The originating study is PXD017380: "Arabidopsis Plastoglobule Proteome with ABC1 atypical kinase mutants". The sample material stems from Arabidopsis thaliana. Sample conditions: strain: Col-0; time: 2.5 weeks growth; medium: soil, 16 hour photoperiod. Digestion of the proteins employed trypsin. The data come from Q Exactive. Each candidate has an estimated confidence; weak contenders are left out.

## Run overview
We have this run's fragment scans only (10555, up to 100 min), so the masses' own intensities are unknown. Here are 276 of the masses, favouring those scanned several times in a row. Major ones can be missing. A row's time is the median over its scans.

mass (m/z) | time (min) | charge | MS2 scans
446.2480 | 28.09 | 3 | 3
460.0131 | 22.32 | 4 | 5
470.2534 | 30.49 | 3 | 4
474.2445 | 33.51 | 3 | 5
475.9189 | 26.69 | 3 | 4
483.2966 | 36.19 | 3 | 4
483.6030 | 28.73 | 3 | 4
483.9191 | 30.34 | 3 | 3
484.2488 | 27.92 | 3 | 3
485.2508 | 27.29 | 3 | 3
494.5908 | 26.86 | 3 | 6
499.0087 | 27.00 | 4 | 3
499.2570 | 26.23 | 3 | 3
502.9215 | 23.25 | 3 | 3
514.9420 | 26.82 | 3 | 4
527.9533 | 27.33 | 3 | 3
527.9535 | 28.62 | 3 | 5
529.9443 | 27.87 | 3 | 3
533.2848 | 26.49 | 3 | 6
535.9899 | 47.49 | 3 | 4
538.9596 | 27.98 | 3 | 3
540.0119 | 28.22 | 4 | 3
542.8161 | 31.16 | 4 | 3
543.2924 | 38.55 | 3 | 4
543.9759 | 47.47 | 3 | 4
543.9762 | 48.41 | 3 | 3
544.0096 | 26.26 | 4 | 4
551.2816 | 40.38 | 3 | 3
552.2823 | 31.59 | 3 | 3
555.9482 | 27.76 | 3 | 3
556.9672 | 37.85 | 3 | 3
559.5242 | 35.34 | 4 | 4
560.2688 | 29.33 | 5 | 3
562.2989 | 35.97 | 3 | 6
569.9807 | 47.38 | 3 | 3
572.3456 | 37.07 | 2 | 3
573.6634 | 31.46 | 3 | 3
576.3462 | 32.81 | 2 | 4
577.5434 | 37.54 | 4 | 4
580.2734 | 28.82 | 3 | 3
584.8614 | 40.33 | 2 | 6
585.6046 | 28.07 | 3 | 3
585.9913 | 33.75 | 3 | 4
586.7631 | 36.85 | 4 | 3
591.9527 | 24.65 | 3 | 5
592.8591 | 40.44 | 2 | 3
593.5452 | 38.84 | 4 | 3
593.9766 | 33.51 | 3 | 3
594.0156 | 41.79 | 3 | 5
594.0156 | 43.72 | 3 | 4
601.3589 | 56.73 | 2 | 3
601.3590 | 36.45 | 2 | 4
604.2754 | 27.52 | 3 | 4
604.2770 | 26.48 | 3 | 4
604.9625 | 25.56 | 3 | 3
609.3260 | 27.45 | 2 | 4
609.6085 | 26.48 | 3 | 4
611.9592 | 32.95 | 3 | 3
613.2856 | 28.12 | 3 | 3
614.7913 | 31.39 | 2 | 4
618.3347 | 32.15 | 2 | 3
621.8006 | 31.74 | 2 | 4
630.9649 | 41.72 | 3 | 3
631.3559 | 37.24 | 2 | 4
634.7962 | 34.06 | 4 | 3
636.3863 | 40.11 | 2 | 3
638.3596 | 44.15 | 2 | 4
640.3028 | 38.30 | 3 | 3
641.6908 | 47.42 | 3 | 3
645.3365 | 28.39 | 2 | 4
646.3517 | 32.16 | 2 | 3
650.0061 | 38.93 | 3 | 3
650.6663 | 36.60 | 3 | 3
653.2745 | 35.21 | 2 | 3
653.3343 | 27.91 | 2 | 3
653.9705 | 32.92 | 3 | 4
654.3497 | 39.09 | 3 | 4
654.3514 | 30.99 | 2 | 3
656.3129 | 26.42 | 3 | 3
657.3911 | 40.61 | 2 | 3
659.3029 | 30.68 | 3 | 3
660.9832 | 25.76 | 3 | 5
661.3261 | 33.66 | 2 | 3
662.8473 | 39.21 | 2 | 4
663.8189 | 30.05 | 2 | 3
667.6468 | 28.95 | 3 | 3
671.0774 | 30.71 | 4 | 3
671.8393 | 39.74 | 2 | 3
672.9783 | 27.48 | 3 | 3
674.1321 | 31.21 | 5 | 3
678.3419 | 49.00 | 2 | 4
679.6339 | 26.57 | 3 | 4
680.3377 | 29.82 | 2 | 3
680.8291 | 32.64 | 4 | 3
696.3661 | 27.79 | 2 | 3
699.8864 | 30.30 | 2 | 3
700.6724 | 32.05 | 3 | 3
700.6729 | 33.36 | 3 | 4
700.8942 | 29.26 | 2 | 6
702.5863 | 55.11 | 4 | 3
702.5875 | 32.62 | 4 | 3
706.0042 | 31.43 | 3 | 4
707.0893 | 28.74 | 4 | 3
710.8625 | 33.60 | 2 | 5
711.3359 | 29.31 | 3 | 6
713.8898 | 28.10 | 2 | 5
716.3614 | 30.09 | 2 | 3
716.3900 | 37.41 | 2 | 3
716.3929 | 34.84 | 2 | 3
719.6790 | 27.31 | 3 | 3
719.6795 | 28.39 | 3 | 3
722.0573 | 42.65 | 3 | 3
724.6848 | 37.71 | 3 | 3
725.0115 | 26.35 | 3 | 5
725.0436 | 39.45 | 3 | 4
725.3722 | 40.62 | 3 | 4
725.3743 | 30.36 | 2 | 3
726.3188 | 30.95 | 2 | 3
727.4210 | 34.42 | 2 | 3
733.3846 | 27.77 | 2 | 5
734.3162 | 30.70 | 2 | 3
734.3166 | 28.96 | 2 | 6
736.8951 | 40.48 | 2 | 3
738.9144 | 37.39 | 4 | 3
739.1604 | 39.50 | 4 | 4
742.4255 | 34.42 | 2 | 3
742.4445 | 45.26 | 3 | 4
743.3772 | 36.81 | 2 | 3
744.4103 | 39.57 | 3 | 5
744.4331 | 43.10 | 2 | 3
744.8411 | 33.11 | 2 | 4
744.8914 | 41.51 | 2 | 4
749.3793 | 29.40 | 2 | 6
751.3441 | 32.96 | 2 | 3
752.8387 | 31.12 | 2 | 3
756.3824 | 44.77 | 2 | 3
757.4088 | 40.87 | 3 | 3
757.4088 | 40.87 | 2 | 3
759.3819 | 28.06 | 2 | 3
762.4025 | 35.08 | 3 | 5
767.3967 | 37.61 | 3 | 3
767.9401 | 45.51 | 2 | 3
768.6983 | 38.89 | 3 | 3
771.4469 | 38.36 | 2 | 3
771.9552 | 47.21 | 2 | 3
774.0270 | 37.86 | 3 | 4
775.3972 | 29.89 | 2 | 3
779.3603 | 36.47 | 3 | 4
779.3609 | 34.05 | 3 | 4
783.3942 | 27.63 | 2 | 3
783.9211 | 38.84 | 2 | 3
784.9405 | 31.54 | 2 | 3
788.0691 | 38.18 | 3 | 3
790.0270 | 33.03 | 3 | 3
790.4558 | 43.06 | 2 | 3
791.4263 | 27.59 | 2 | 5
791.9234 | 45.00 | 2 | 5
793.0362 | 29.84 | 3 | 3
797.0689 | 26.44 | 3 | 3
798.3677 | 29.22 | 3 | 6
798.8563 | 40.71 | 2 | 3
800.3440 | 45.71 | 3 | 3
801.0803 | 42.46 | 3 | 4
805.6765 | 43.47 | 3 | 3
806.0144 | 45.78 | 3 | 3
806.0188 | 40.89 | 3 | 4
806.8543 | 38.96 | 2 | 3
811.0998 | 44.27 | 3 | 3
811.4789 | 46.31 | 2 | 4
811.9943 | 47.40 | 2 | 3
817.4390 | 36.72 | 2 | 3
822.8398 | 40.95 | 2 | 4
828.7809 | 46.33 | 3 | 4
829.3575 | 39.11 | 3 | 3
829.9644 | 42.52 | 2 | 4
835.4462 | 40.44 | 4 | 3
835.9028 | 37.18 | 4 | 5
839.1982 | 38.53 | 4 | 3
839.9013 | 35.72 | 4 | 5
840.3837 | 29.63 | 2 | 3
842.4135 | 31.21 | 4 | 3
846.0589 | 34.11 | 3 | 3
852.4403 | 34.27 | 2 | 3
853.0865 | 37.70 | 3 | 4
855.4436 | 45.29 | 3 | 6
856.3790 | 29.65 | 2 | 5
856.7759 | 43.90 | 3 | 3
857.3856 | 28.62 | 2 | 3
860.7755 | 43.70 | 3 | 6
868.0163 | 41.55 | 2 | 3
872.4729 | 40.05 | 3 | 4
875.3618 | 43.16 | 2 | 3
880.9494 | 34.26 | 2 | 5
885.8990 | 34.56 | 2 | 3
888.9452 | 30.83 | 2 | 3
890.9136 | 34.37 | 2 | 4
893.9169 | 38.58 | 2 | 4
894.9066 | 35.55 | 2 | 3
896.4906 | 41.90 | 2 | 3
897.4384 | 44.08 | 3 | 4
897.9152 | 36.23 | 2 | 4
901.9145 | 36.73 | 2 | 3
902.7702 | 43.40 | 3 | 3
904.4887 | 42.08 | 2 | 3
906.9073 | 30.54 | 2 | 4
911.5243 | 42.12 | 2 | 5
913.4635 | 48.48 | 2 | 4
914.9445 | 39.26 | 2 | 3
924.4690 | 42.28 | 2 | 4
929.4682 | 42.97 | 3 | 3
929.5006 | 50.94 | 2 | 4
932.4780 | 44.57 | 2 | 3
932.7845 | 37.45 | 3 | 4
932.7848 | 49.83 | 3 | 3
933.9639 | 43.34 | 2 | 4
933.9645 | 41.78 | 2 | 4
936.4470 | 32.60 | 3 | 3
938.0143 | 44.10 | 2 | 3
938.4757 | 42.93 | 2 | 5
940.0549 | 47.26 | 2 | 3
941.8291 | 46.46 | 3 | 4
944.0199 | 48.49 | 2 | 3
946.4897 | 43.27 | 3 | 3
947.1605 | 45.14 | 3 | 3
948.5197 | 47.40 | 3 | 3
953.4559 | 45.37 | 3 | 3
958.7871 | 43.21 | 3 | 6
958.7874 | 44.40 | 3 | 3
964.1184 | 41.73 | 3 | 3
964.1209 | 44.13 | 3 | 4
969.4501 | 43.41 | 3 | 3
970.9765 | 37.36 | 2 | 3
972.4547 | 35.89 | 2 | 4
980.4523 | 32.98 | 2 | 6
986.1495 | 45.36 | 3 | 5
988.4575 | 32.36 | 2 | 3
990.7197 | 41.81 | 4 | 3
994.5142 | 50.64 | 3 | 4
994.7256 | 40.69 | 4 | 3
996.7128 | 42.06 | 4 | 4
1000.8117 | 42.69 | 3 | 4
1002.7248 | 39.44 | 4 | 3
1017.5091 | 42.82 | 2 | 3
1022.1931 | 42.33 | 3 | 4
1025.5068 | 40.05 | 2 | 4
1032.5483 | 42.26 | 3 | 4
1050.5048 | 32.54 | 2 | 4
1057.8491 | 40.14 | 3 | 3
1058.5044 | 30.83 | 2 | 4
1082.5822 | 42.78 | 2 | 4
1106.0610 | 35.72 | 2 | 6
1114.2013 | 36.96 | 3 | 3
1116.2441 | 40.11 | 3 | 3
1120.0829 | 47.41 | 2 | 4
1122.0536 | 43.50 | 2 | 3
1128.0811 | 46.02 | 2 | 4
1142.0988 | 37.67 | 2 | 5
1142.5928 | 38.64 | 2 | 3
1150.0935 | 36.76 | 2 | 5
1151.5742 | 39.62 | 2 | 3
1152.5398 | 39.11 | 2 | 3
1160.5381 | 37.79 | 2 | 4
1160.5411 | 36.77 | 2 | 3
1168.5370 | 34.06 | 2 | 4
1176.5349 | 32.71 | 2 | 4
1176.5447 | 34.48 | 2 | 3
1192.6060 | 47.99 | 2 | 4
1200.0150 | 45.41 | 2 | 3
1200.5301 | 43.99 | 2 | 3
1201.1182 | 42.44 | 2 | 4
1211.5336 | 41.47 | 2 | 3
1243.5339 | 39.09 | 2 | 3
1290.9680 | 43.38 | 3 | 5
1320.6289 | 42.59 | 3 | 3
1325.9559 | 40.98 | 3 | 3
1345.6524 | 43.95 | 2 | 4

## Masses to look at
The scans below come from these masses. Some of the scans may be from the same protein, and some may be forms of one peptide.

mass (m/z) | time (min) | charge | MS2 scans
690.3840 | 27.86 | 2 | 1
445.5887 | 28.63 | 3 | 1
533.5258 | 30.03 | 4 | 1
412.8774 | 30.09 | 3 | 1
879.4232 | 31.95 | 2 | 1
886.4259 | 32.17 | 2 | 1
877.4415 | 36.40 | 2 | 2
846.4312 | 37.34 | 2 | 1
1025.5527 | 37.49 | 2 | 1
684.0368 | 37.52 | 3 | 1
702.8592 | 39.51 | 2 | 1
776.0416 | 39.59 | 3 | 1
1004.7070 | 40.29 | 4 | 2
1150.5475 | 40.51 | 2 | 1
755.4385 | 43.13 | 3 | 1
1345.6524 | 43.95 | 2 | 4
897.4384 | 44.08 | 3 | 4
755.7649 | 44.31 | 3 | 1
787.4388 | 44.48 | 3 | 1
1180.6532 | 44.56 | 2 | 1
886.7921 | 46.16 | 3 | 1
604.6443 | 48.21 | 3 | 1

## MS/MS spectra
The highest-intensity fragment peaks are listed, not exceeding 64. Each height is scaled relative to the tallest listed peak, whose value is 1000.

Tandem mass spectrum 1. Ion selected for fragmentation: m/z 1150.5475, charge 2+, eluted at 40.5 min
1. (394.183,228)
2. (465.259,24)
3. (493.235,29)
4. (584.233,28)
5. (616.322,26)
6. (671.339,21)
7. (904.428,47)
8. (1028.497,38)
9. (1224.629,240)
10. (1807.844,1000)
Matched peaks: {"394.18": "b3", "584.23": "internal PEDGNA", "671.34": "y5", "904.43": "y16^2", "1028.50": "y8", "1224.63": "y10", "1807.84": "y16"}
What it could be:
  M(ox)VFVPEDGNAPVELDVYDFK (prob. 0.90)
Protein: Isocitrate dehydrogenase [NADP], chloroplastic/mitochondrial (At5g14590, Q8LPJ5)

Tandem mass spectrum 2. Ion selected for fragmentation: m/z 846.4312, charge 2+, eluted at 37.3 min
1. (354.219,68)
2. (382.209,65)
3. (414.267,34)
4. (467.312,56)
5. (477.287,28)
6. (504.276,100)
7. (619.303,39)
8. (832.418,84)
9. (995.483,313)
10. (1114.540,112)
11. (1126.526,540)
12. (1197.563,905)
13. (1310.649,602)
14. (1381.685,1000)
Matched peaks: {"382.21": "b5", "477.29": "b6-H2O", "504.28": "y4", "619.30": "y5", "832.42": "y7", "995.48": "y8", "1126.53": "y9", "1197.56": "y10", "1310.65": "y11", "1381.69": "y12"}
What it could be:
  GPGVALAMYNVDESIR (prob. 0.99)
Protein: Isocitrate dehydrogenase [NADP], chloroplastic/mitochondrial (At5g14590, Q8LPJ5)

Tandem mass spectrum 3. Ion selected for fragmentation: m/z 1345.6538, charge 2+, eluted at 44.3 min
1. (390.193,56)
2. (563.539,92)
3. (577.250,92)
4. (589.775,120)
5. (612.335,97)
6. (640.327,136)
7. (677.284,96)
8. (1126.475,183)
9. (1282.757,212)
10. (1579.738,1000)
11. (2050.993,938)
Matched peaks: {"390.19": "y4", "640.33": "b5", "1126.48": "y10-NH3", "1579.74": "y15", "2050.99": "y20"}
What it could be:
  WPLGWPLGGFPGPQGPYYC(cam)AVGADK (prob. 0.60)
Protein: Glutamine synthetase cytosolic isozyme 1-5 (GLN1-5, Q8GXW5), if the peptide is right

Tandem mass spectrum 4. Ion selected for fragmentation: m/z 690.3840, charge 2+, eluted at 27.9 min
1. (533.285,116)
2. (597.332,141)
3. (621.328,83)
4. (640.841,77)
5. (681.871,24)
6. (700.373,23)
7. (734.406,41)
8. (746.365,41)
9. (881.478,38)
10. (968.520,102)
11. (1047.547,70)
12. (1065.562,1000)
Matched peaks: {"533.29": "y10^2", "597.33": "y11^2", "621.33": "y6", "640.84": "y12^2", "681.87": "parent-NH3^2", "734.41": "y7", "881.48": "y8", "968.52": "y9", "1047.55": "y10-H2O", "1065.56": "y10"}
What it could be:
  VSKPSFLSSVSNK (prob. 0.99)
Protein: Acetylornithine aminotransferase, chloroplastic/mitochondrial (WIN1, Q9M8M7)

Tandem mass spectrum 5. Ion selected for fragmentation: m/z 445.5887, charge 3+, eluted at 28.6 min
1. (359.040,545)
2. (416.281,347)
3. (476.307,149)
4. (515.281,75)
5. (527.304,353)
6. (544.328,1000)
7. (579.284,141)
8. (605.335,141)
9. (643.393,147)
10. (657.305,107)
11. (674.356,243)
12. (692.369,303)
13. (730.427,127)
Matched peaks: {"515.28": "b9-H2O^2", "527.30": "y4-NH3", "544.33": "y4", "605.34": "b5", "643.39": "y5", "674.36": "b6-H2O", "692.37": "b6", "730.43": "y6"}
What it could be:
  KALYESVQQLR (prob. 0.90)
Protein: ATP phosphoribosyltransferase 2, chloroplastic (HISN1B, Q8GSJ1)

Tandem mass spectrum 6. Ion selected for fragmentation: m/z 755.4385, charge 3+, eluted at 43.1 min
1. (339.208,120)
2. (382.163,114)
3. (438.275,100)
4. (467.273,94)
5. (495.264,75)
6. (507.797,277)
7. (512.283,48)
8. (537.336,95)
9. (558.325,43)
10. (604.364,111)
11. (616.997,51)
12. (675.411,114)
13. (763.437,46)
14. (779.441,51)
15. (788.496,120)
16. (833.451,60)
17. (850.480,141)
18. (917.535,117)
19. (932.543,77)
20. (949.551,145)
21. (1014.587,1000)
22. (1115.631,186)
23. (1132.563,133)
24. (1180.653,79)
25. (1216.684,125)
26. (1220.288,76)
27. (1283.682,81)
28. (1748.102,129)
Matched peaks: {"438.28": "internal PLGAV", "495.26": "b6-NH3", "507.80": "y10^2", "512.28": "b6", "558.33": "y11^2", "604.36": "y6", "675.41": "y7", "763.44": "y16-NH3^2", "779.44": "b9", "788.50": "y8", "833.45": "b10-NH3", "850.48": "b10", "917.54": "y9", "949.55": "b11", "1014.59": "y10", "1115.63": "y11", "1216.68": "y12"}
What it could be:
  GIGNGLPLGAVVTTPEIASVLASK (prob. 0.90)
Protein: Alanine--glyoxylate aminotransferase 2 homolog 1, mitochondrial (AGT2, Q940M2)

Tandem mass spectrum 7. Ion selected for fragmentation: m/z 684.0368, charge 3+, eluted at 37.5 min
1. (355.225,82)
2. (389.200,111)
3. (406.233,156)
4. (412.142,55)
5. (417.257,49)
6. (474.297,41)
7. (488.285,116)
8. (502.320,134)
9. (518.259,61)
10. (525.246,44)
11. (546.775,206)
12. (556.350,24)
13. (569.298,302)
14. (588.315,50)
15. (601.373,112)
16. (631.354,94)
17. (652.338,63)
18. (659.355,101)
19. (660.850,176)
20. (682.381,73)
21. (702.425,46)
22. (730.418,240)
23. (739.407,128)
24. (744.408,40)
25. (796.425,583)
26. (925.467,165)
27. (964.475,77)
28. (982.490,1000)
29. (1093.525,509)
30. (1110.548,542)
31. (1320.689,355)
Matched peaks: {"406.23": "y4", "546.78": "y11-H2O^2", "569.30": "y5", "601.37": "b6", "652.34": "y13-NH3^2", "660.85": "y13^2", "682.38": "y6", "702.43": "a7", "730.42": "b7", "739.41": "y7", "796.43": "y8", "925.47": "y9", "964.48": "y10-H2O", "982.49": "y10", "1093.53": "y11-NH3", "1110.55": "y11", "1320.69": "y13"}
What it could be:
  IAAVFVEPIQGEGGIYSATK (prob. 0.99)
Protein: Acetylornithine aminotransferase, chloroplastic/mitochondrial (WIN1, Q9M8M7)

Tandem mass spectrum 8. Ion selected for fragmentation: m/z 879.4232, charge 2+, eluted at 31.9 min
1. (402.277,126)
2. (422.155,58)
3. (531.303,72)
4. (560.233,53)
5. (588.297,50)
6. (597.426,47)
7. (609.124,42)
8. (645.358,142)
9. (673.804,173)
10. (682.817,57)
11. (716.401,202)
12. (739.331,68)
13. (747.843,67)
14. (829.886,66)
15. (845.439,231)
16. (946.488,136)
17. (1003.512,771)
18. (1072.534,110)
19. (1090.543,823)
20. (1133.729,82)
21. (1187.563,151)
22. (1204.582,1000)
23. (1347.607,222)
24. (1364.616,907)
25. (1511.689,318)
Matched peaks: {"402.28": "y4", "645.36": "y6", "673.80": "y13-H2O^2", "682.82": "y13^2", "716.40": "y7", "747.84": "y14-NH3^2", "829.89": "y15^2", "845.44": "y8", "946.49": "y9", "1003.51": "y10", "1072.53": "y11-H2O", "1090.54": "y11", "1187.56": "y12-NH3", "1204.58": "y12", "1347.61": "y13-NH3", "1364.62": "y13", "1511.69": "y14"}
What it could be:
  VFFC(cam)NSGTEANEAAIK (prob. 0.90)
Protein: Acetylornithine aminotransferase, chloroplastic/mitochondrial (WIN1, Q9M8M7)

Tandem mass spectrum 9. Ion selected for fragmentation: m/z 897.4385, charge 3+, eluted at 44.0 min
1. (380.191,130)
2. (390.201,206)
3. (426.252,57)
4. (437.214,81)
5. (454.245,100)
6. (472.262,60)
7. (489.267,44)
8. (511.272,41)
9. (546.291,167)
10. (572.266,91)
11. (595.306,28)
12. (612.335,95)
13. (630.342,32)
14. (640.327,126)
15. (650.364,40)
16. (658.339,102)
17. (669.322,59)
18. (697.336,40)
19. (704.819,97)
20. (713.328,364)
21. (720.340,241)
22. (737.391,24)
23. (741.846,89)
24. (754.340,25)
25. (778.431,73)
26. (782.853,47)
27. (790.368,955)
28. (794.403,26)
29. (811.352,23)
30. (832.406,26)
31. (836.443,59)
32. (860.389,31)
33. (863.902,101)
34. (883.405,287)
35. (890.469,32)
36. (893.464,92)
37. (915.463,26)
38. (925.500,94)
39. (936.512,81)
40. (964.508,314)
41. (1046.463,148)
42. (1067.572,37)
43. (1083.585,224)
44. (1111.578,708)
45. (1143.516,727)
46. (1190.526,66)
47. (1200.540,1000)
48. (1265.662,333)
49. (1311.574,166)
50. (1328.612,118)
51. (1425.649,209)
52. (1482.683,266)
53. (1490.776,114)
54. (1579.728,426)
Matched peaks: {"390.20": "y4", "426.25": "a4", "437.21": "internal PGPQG", "454.25": "b4", "489.27": "y5", "572.27": "y10^2", "612.34": "a5", "640.33": "b5", "704.82": "y13-NH3^2", "713.33": "y13^2", "720.34": "y7", "737.39": "b6", "741.85": "y14^2", "790.37": "y15^2", "863.90": "y16^2", "883.41": "y8", "936.51": "a9", "964.51": "b9", "1046.46": "y9", "1083.59": "a10", "1111.58": "b10", "1143.52": "y10", "1200.54": "y11", "1265.66": "b12", "1311.57": "y12-NH3", "1328.61": "y12", "1425.65": "y13", "1482.68": "y14", "1490.78": "b14", "1579.73": "y15"}
What it could be:
  WPLGWPLGGFPGPQGPYYC(cam)AVGADK (prob. 0.99)
Protein: Glutamine synthetase cytosolic isozyme 1-5 (GLN1-5, Q8GXW5)

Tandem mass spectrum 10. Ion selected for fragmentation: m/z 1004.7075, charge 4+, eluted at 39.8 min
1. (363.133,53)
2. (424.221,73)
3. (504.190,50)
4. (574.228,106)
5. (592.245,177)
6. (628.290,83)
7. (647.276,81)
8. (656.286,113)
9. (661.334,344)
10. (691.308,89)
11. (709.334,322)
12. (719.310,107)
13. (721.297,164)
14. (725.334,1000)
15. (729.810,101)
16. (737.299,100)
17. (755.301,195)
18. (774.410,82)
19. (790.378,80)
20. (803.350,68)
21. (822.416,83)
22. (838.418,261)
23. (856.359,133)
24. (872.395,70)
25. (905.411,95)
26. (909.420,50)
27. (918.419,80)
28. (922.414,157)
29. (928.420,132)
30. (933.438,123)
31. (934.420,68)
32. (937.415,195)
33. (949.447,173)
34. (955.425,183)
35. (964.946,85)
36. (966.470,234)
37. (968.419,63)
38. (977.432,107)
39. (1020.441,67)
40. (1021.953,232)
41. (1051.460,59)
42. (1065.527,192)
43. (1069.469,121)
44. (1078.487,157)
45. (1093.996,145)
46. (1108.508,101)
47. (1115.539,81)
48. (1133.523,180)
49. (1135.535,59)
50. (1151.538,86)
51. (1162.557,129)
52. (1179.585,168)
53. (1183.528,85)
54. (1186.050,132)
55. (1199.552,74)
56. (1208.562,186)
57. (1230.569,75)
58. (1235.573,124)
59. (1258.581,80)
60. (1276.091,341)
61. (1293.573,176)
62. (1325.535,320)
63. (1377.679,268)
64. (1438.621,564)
Matched peaks: no ion series assigned
What it could be: unidentified

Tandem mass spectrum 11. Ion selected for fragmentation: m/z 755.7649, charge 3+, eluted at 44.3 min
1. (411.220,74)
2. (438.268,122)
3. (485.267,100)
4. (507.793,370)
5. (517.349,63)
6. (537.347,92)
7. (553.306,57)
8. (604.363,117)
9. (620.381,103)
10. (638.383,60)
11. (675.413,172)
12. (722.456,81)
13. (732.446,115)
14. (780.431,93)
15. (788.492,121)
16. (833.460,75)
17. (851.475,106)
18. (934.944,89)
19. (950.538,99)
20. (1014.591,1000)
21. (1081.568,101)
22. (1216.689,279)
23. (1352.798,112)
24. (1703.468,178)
Against scan 6, this peptide measures about 0.98 Da heavier. The peaks in common include scan 6's y7, y8, y10, y10^2 and y12. Moved by the same mass: that scan's b9 to 780.43, b10 to 851.48, b11 to 950.54.
Matched peaks: {"507.79": "y10^2", "537.35": "internal PLGAVV", "675.41": "y7", "780.43": "b9", "788.49": "y8", "833.46": "b10-H2O", "851.48": "b10", "950.54": "b11", "1014.59": "y10", "1216.69": "y12"}
What it could be:
  GIGN(deam)GLPLGAVVTTPEIASVLASK (prob. 0.75)
Protein: Alanine--glyoxylate aminotransferase 2 homolog 1, mitochondrial (AGT2, Q940M2), if the peptide is right

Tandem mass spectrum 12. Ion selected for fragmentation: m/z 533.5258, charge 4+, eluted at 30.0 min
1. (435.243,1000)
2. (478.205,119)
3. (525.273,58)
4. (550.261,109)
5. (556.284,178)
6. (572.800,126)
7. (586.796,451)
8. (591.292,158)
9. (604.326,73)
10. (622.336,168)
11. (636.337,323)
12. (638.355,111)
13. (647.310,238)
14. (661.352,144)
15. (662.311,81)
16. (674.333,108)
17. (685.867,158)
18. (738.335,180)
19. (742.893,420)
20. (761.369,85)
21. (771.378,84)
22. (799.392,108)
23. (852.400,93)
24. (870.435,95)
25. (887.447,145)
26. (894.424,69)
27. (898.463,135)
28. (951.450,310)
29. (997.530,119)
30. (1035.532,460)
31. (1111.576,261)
Matched peaks: {"435.24": "y3", "525.27": "internal PQGEI", "550.26": "y4", "586.80": "b10^2", "636.34": "b11^2", "647.31": "y5", "685.87": "b12^2", "742.89": "b13^2", "761.37": "y6", "870.44": "y15-H2O^2", "898.46": "b8", "1035.53": "b9"}
What it could be:
  YPLPQGEIHHVVNPDPYR (prob. 0.90)
Protein: Alanine--glyoxylate aminotransferase 2 homolog 1, mitochondrial (AGT2, Q940M2)

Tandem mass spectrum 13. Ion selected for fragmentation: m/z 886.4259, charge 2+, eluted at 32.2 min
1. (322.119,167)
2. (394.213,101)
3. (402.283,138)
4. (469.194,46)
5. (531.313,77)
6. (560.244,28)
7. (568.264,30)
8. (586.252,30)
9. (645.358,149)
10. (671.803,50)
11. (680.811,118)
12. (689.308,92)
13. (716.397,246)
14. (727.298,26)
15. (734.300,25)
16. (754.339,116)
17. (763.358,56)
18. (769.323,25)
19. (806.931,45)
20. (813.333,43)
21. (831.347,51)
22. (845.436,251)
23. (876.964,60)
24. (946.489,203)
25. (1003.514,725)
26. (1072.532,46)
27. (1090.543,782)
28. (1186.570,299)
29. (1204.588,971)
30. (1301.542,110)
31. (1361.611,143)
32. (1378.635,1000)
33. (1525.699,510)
Against scan 8, the neutral mass is about 14.01 Da heavier. Shared peaks include that scan's y6, y7, y8, y9, y10, y11 and y12. Shifted by that mass: that scan's y13 to 1378.64, y14 to 1525.70.
Matched peaks: {"394.21": "b3", "469.19": "internal FFC(pam)", "531.31": "y5", "568.26": "b4", "645.36": "y6", "680.81": "y13-H2O^2", "716.40": "y7", "754.34": "y14-H2O^2", "763.36": "y14^2", "769.32": "b6", "845.44": "y8", "946.49": "y9", "1003.51": "y10", "1072.53": "y11-H2O", "1090.54": "y11", "1186.57": "y12-H2O", "1204.59": "y12", "1361.61": "y13-NH3", "1378.64": "y13", "1525.70": "y14"}
What it could be:
  VFFC(pam)NSGTEANEAAIK (prob. 0.90)
Protein: Acetylornithine aminotransferase, chloroplastic/mitochondrial (WIN1, Q9M8M7)

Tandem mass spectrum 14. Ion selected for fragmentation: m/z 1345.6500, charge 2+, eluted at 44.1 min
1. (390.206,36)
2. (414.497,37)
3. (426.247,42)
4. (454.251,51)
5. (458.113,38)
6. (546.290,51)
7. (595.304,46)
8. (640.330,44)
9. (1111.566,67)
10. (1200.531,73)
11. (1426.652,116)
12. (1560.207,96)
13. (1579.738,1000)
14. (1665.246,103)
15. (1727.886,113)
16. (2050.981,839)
Same neutral mass as scan 9, at another charge and at about the same time. Shared peaks include scan 9's b4, b5, b10, y4, y11 and y15.
Matched peaks: {"390.21": "y4", "454.25": "b4", "640.33": "b5", "1111.57": "b10", "1200.53": "y11", "1579.74": "y15", "2050.98": "y20"}
What it could be:
  WPLGWPLGGFPGPQGPYYC(cam)AVGADK (prob. 0.60)
Protein: Glutamine synthetase cytosolic isozyme 1-5 (GLN1-5, Q8GXW5), if the peptide is right

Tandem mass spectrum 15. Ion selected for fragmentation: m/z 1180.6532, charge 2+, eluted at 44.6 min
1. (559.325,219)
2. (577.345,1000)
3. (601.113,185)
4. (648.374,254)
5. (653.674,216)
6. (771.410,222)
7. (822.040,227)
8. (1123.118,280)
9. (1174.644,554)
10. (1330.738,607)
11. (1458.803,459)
Matched peaks: {"559.33": "b6", "648.37": "y6", "771.41": "b8-H2O", "1174.64": "y12", "1330.74": "y14", "1458.80": "y15"}
What it could be:
  VAGFIAETIQGVGGAVELAPGYLK (prob. 0.90)
Protein: Alanine--glyoxylate aminotransferase 2 homolog 1, mitochondrial (AGT2, Q940M2)

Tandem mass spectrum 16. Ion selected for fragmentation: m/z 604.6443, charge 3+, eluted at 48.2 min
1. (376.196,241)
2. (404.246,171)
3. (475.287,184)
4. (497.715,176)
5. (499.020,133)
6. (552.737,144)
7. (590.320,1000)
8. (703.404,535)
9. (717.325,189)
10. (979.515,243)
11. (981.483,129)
Matched peaks: {"404.25": "y4", "475.29": "y5", "590.32": "y6", "703.40": "y7", "979.52": "y9"}
What it could be:
  DLFLNTEEFIDAVASK (prob. 0.90)
Protein: Isocitrate dehydrogenase [NADP], chloroplastic/mitochondrial (At5g14590, Q8LPJ5)

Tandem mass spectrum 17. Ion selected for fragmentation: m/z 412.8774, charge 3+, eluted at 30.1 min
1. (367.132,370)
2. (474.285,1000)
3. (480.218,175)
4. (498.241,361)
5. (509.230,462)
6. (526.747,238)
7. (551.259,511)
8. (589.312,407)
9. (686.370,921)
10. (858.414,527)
Matched peaks: {"474.29": "y3", "498.24": "y8^2", "526.75": "y9^2", "551.26": "b6", "589.31": "y4", "686.37": "y5", "858.41": "y7"}
What it could be:
  ALGHGDPDWLR (prob. 0.99)
Protein: Acetylornithine aminotransferase, chloroplastic/mitochondrial (WIN1, Q9M8M7)

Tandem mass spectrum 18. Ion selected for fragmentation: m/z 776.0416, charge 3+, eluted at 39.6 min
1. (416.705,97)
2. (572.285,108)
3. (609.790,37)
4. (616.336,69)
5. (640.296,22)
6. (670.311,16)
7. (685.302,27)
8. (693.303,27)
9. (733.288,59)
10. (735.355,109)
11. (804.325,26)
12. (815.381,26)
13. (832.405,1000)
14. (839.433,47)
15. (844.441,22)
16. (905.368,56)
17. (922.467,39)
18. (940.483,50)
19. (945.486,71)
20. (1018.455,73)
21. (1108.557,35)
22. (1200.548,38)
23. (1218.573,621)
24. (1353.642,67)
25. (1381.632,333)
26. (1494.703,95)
Matched peaks: {"416.71": "y6^2", "572.29": "y4", "609.79": "b11^2", "685.30": "y10-NH3^2", "735.36": "y5", "815.38": "y6-NH3", "832.41": "y6", "839.43": "b8", "922.47": "b9-H2O", "940.48": "b9", "945.49": "y7", "1108.56": "y8", "1200.55": "b11-H2O", "1218.57": "b11", "1353.64": "a12", "1381.63": "b12", "1494.70": "b13"}
What it could be:
  SLLTAHTDTYDYLPYFYSR (prob. 0.90)
Protein: Monodehydroascorbate reductase, chloroplastic/mitochondrial (MDAR5, P92947)

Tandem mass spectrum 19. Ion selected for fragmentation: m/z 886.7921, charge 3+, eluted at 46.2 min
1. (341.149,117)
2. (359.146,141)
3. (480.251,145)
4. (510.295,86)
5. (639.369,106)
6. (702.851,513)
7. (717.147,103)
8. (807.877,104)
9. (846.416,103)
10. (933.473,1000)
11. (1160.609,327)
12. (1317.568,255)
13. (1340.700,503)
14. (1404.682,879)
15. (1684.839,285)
Matched peaks: {"341.15": "internal PEN", "480.25": "y4", "702.85": "y12^2", "933.47": "y8", "1160.61": "y10", "1340.70": "y12-CH4SO", "1404.68": "y12"}
What it could be:
  GSLPLLSLDNPFPM(ox)NLPENLFGEK (prob. 0.60)
Protein: Protein TAB2 homolog, chloroplastic (ATAB2, Q9SFB3), if the peptide is right

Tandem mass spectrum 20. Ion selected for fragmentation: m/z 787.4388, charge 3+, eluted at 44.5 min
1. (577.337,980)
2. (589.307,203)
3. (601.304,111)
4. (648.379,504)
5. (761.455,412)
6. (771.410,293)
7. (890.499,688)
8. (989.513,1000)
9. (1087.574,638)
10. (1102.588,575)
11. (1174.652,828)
Matched peaks: {"577.34": "y5", "648.38": "y6", "761.46": "y7", "771.41": "b8-H2O", "890.50": "y8", "1087.57": "b11", "1174.65": "y12"}
What it could be:
  VAGFIAETIQGVGGAVELAPGYLK (prob. 0.90)
Protein: Alanine--glyoxylate aminotransferase 2 homolog 1, mitochondrial (AGT2, Q940M2)

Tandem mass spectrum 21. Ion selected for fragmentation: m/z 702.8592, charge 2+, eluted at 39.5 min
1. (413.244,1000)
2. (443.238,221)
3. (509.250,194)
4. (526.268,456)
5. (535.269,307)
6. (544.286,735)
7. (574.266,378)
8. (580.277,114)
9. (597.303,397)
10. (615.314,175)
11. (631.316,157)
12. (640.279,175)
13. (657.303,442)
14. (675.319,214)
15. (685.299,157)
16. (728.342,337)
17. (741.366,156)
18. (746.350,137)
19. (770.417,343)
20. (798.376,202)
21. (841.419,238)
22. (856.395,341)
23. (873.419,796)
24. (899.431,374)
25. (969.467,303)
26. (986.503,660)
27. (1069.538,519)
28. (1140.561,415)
Matched peaks: {"413.24": "b4", "526.27": "b5-H2O", "544.29": "b5", "631.32": "b6", "741.37": "b7-H2O", "856.40": "b8-NH3", "873.42": "b8", "986.50": "b9", "1069.54": "b10-H2O"}
What it could be:
  AVEIMSQNLTALD (prob. 0.85)
Protein: Acetylornithine aminotransferase, chloroplastic/mitochondrial (WIN1, Q9M8M7)

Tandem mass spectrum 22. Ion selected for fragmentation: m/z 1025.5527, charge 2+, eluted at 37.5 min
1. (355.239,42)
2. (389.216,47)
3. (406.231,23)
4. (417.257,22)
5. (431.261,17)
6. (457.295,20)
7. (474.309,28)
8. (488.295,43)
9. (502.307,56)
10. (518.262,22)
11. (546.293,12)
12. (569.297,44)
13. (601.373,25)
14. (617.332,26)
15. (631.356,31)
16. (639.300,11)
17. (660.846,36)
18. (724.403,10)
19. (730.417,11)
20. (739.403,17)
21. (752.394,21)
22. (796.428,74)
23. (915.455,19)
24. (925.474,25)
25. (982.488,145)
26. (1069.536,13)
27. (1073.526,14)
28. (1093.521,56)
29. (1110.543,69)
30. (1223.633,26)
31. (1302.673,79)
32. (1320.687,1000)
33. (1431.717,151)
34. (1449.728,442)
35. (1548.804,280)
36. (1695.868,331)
The same neutral mass as scan 7, in a different charge state and at about the same time. The peaks in common include that scan's y5, y7, y8, y9, y10, y11, y13 and y13^2.
Matched peaks: {"355.24": "b4", "406.23": "y4", "474.31": "a5", "502.31": "b5", "569.30": "y5", "601.37": "b6", "660.85": "y13^2", "730.42": "b7", "739.40": "y7", "796.43": "y8", "925.47": "y9", "982.49": "y10", "1093.52": "y11-NH3", "1110.54": "y11", "1223.63": "y12", "1302.67": "y13-H2O", "1320.69": "y13", "1431.72": "y14-H2O", "1449.73": "y14", "1548.80": "y15", "1695.87": "y16"}
What it could be:
  IAAVFVEPIQGEGGIYSATK (prob. 0.99)
Protein: Acetylornithine aminotransferase, chloroplastic/mitochondrial (WIN1, Q9M8M7)

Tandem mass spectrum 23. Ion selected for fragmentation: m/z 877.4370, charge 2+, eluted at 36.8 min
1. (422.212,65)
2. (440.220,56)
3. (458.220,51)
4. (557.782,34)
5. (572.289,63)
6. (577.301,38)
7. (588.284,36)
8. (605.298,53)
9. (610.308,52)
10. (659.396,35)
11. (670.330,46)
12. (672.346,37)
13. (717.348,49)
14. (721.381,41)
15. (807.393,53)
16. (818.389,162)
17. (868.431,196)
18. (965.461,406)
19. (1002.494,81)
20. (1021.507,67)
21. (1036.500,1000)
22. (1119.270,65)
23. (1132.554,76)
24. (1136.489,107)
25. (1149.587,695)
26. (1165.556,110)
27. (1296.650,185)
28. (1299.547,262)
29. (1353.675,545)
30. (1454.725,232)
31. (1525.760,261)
Matched peaks: {"440.22": "b5-H2O", "458.22": "b5", "577.30": "a6", "605.30": "b6", "717.35": "y6", "818.39": "y7", "868.43": "parent-H2O^2", "965.46": "y8", "1036.50": "y9", "1132.55": "y10-NH3", "1149.59": "y10", "1296.65": "y11", "1353.68": "y12", "1454.73": "y13", "1525.76": "y14"}
What it could be:
  EVATGFIAFTNSFHGR (prob. 0.99)
Protein: Acetylornithine aminotransferase, chloroplastic/mitochondrial (WIN1, Q9M8M7)

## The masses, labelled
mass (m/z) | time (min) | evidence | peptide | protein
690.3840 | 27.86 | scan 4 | VSKPSFLSSVSNK | WIN1
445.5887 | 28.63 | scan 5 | KALYESVQQLR | HISN1B
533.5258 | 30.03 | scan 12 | YPLPQGEIHHVVNPDPYR | AGT2
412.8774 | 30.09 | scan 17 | ALGHGDPDWLR | WIN1
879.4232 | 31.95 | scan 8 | VFFC(cam)NSGTEANEAAIK | WIN1
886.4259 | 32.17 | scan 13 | VFFC(pam)NSGTEANEAAIK | WIN1
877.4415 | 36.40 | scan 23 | EVATGFIAFTNSFHGR | WIN1
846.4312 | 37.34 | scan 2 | GPGVALAMYNVDESIR | At5g14590
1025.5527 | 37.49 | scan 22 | IAAVFVEPIQGEGGIYSATK | WIN1
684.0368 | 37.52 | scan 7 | IAAVFVEPIQGEGGIYSATK | WIN1
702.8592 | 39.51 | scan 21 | AVEIMSQNLTALD | WIN1
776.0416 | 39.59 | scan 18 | SLLTAHTDTYDYLPYFYSR | MDAR5
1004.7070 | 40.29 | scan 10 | not assigned | -
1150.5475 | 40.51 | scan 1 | M(ox)VFVPEDGNAPVELDVYDFK | At5g14590
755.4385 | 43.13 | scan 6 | GIGNGLPLGAVVTTPEIASVLASK | AGT2
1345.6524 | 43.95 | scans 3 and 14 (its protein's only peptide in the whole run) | WPLGWPLGGFPGPQGPYYC(cam)AVGADK (uncertain) | GLN1-5, if the peptide is right (rests on one peptide)
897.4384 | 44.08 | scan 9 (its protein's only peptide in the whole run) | WPLGWPLGGFPGPQGPYYC(cam)AVGADK | GLN1-5 (rests on one peptide)
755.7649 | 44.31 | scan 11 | GIGN(deam)GLPLGAVVTTPEIASVLASK (uncertain) | AGT2, if the peptide is right
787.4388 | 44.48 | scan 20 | VAGFIAETIQGVGGAVELAPGYLK | AGT2
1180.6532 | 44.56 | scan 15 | VAGFIAETIQGVGGAVELAPGYLK | AGT2
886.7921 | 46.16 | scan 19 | GSLPLLSLDNPFPM(ox)NLPENLFGEK (uncertain) | ATAB2, if the peptide is right
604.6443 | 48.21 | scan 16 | DLFLNTEEFIDAVASK | At5g14590

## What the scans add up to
- Scans 1, 2 and 16: 3 peptides of Isocitrate dehydrogenase [NADP], chloroplastic/mitochondrial (At5g14590, Q8LPJ5). These scans cover residues 226-261 and 459-474 of its 485 residues.
- Scans 4, 7, 8, 13, 17, 21, 22 and 23: 6 peptides of Acetylornithine aminotransferase, chloroplastic/mitochondrial (WIN1, Q9M8M7). These scans cover residues 107-117, 154-169, 184-199, 243-262, 358-370 and 445-457 of its 457 residues.
- Scans 6, 12, 15 and 20: 3 peptides of Alanine--glyoxylate aminotransferase 2 homolog 1, mitochondrial (AGT2, Q940M2). These scans cover residues 208-225, 251-274 and 321-344 of its 476 residues. Scan 11 may belong here too.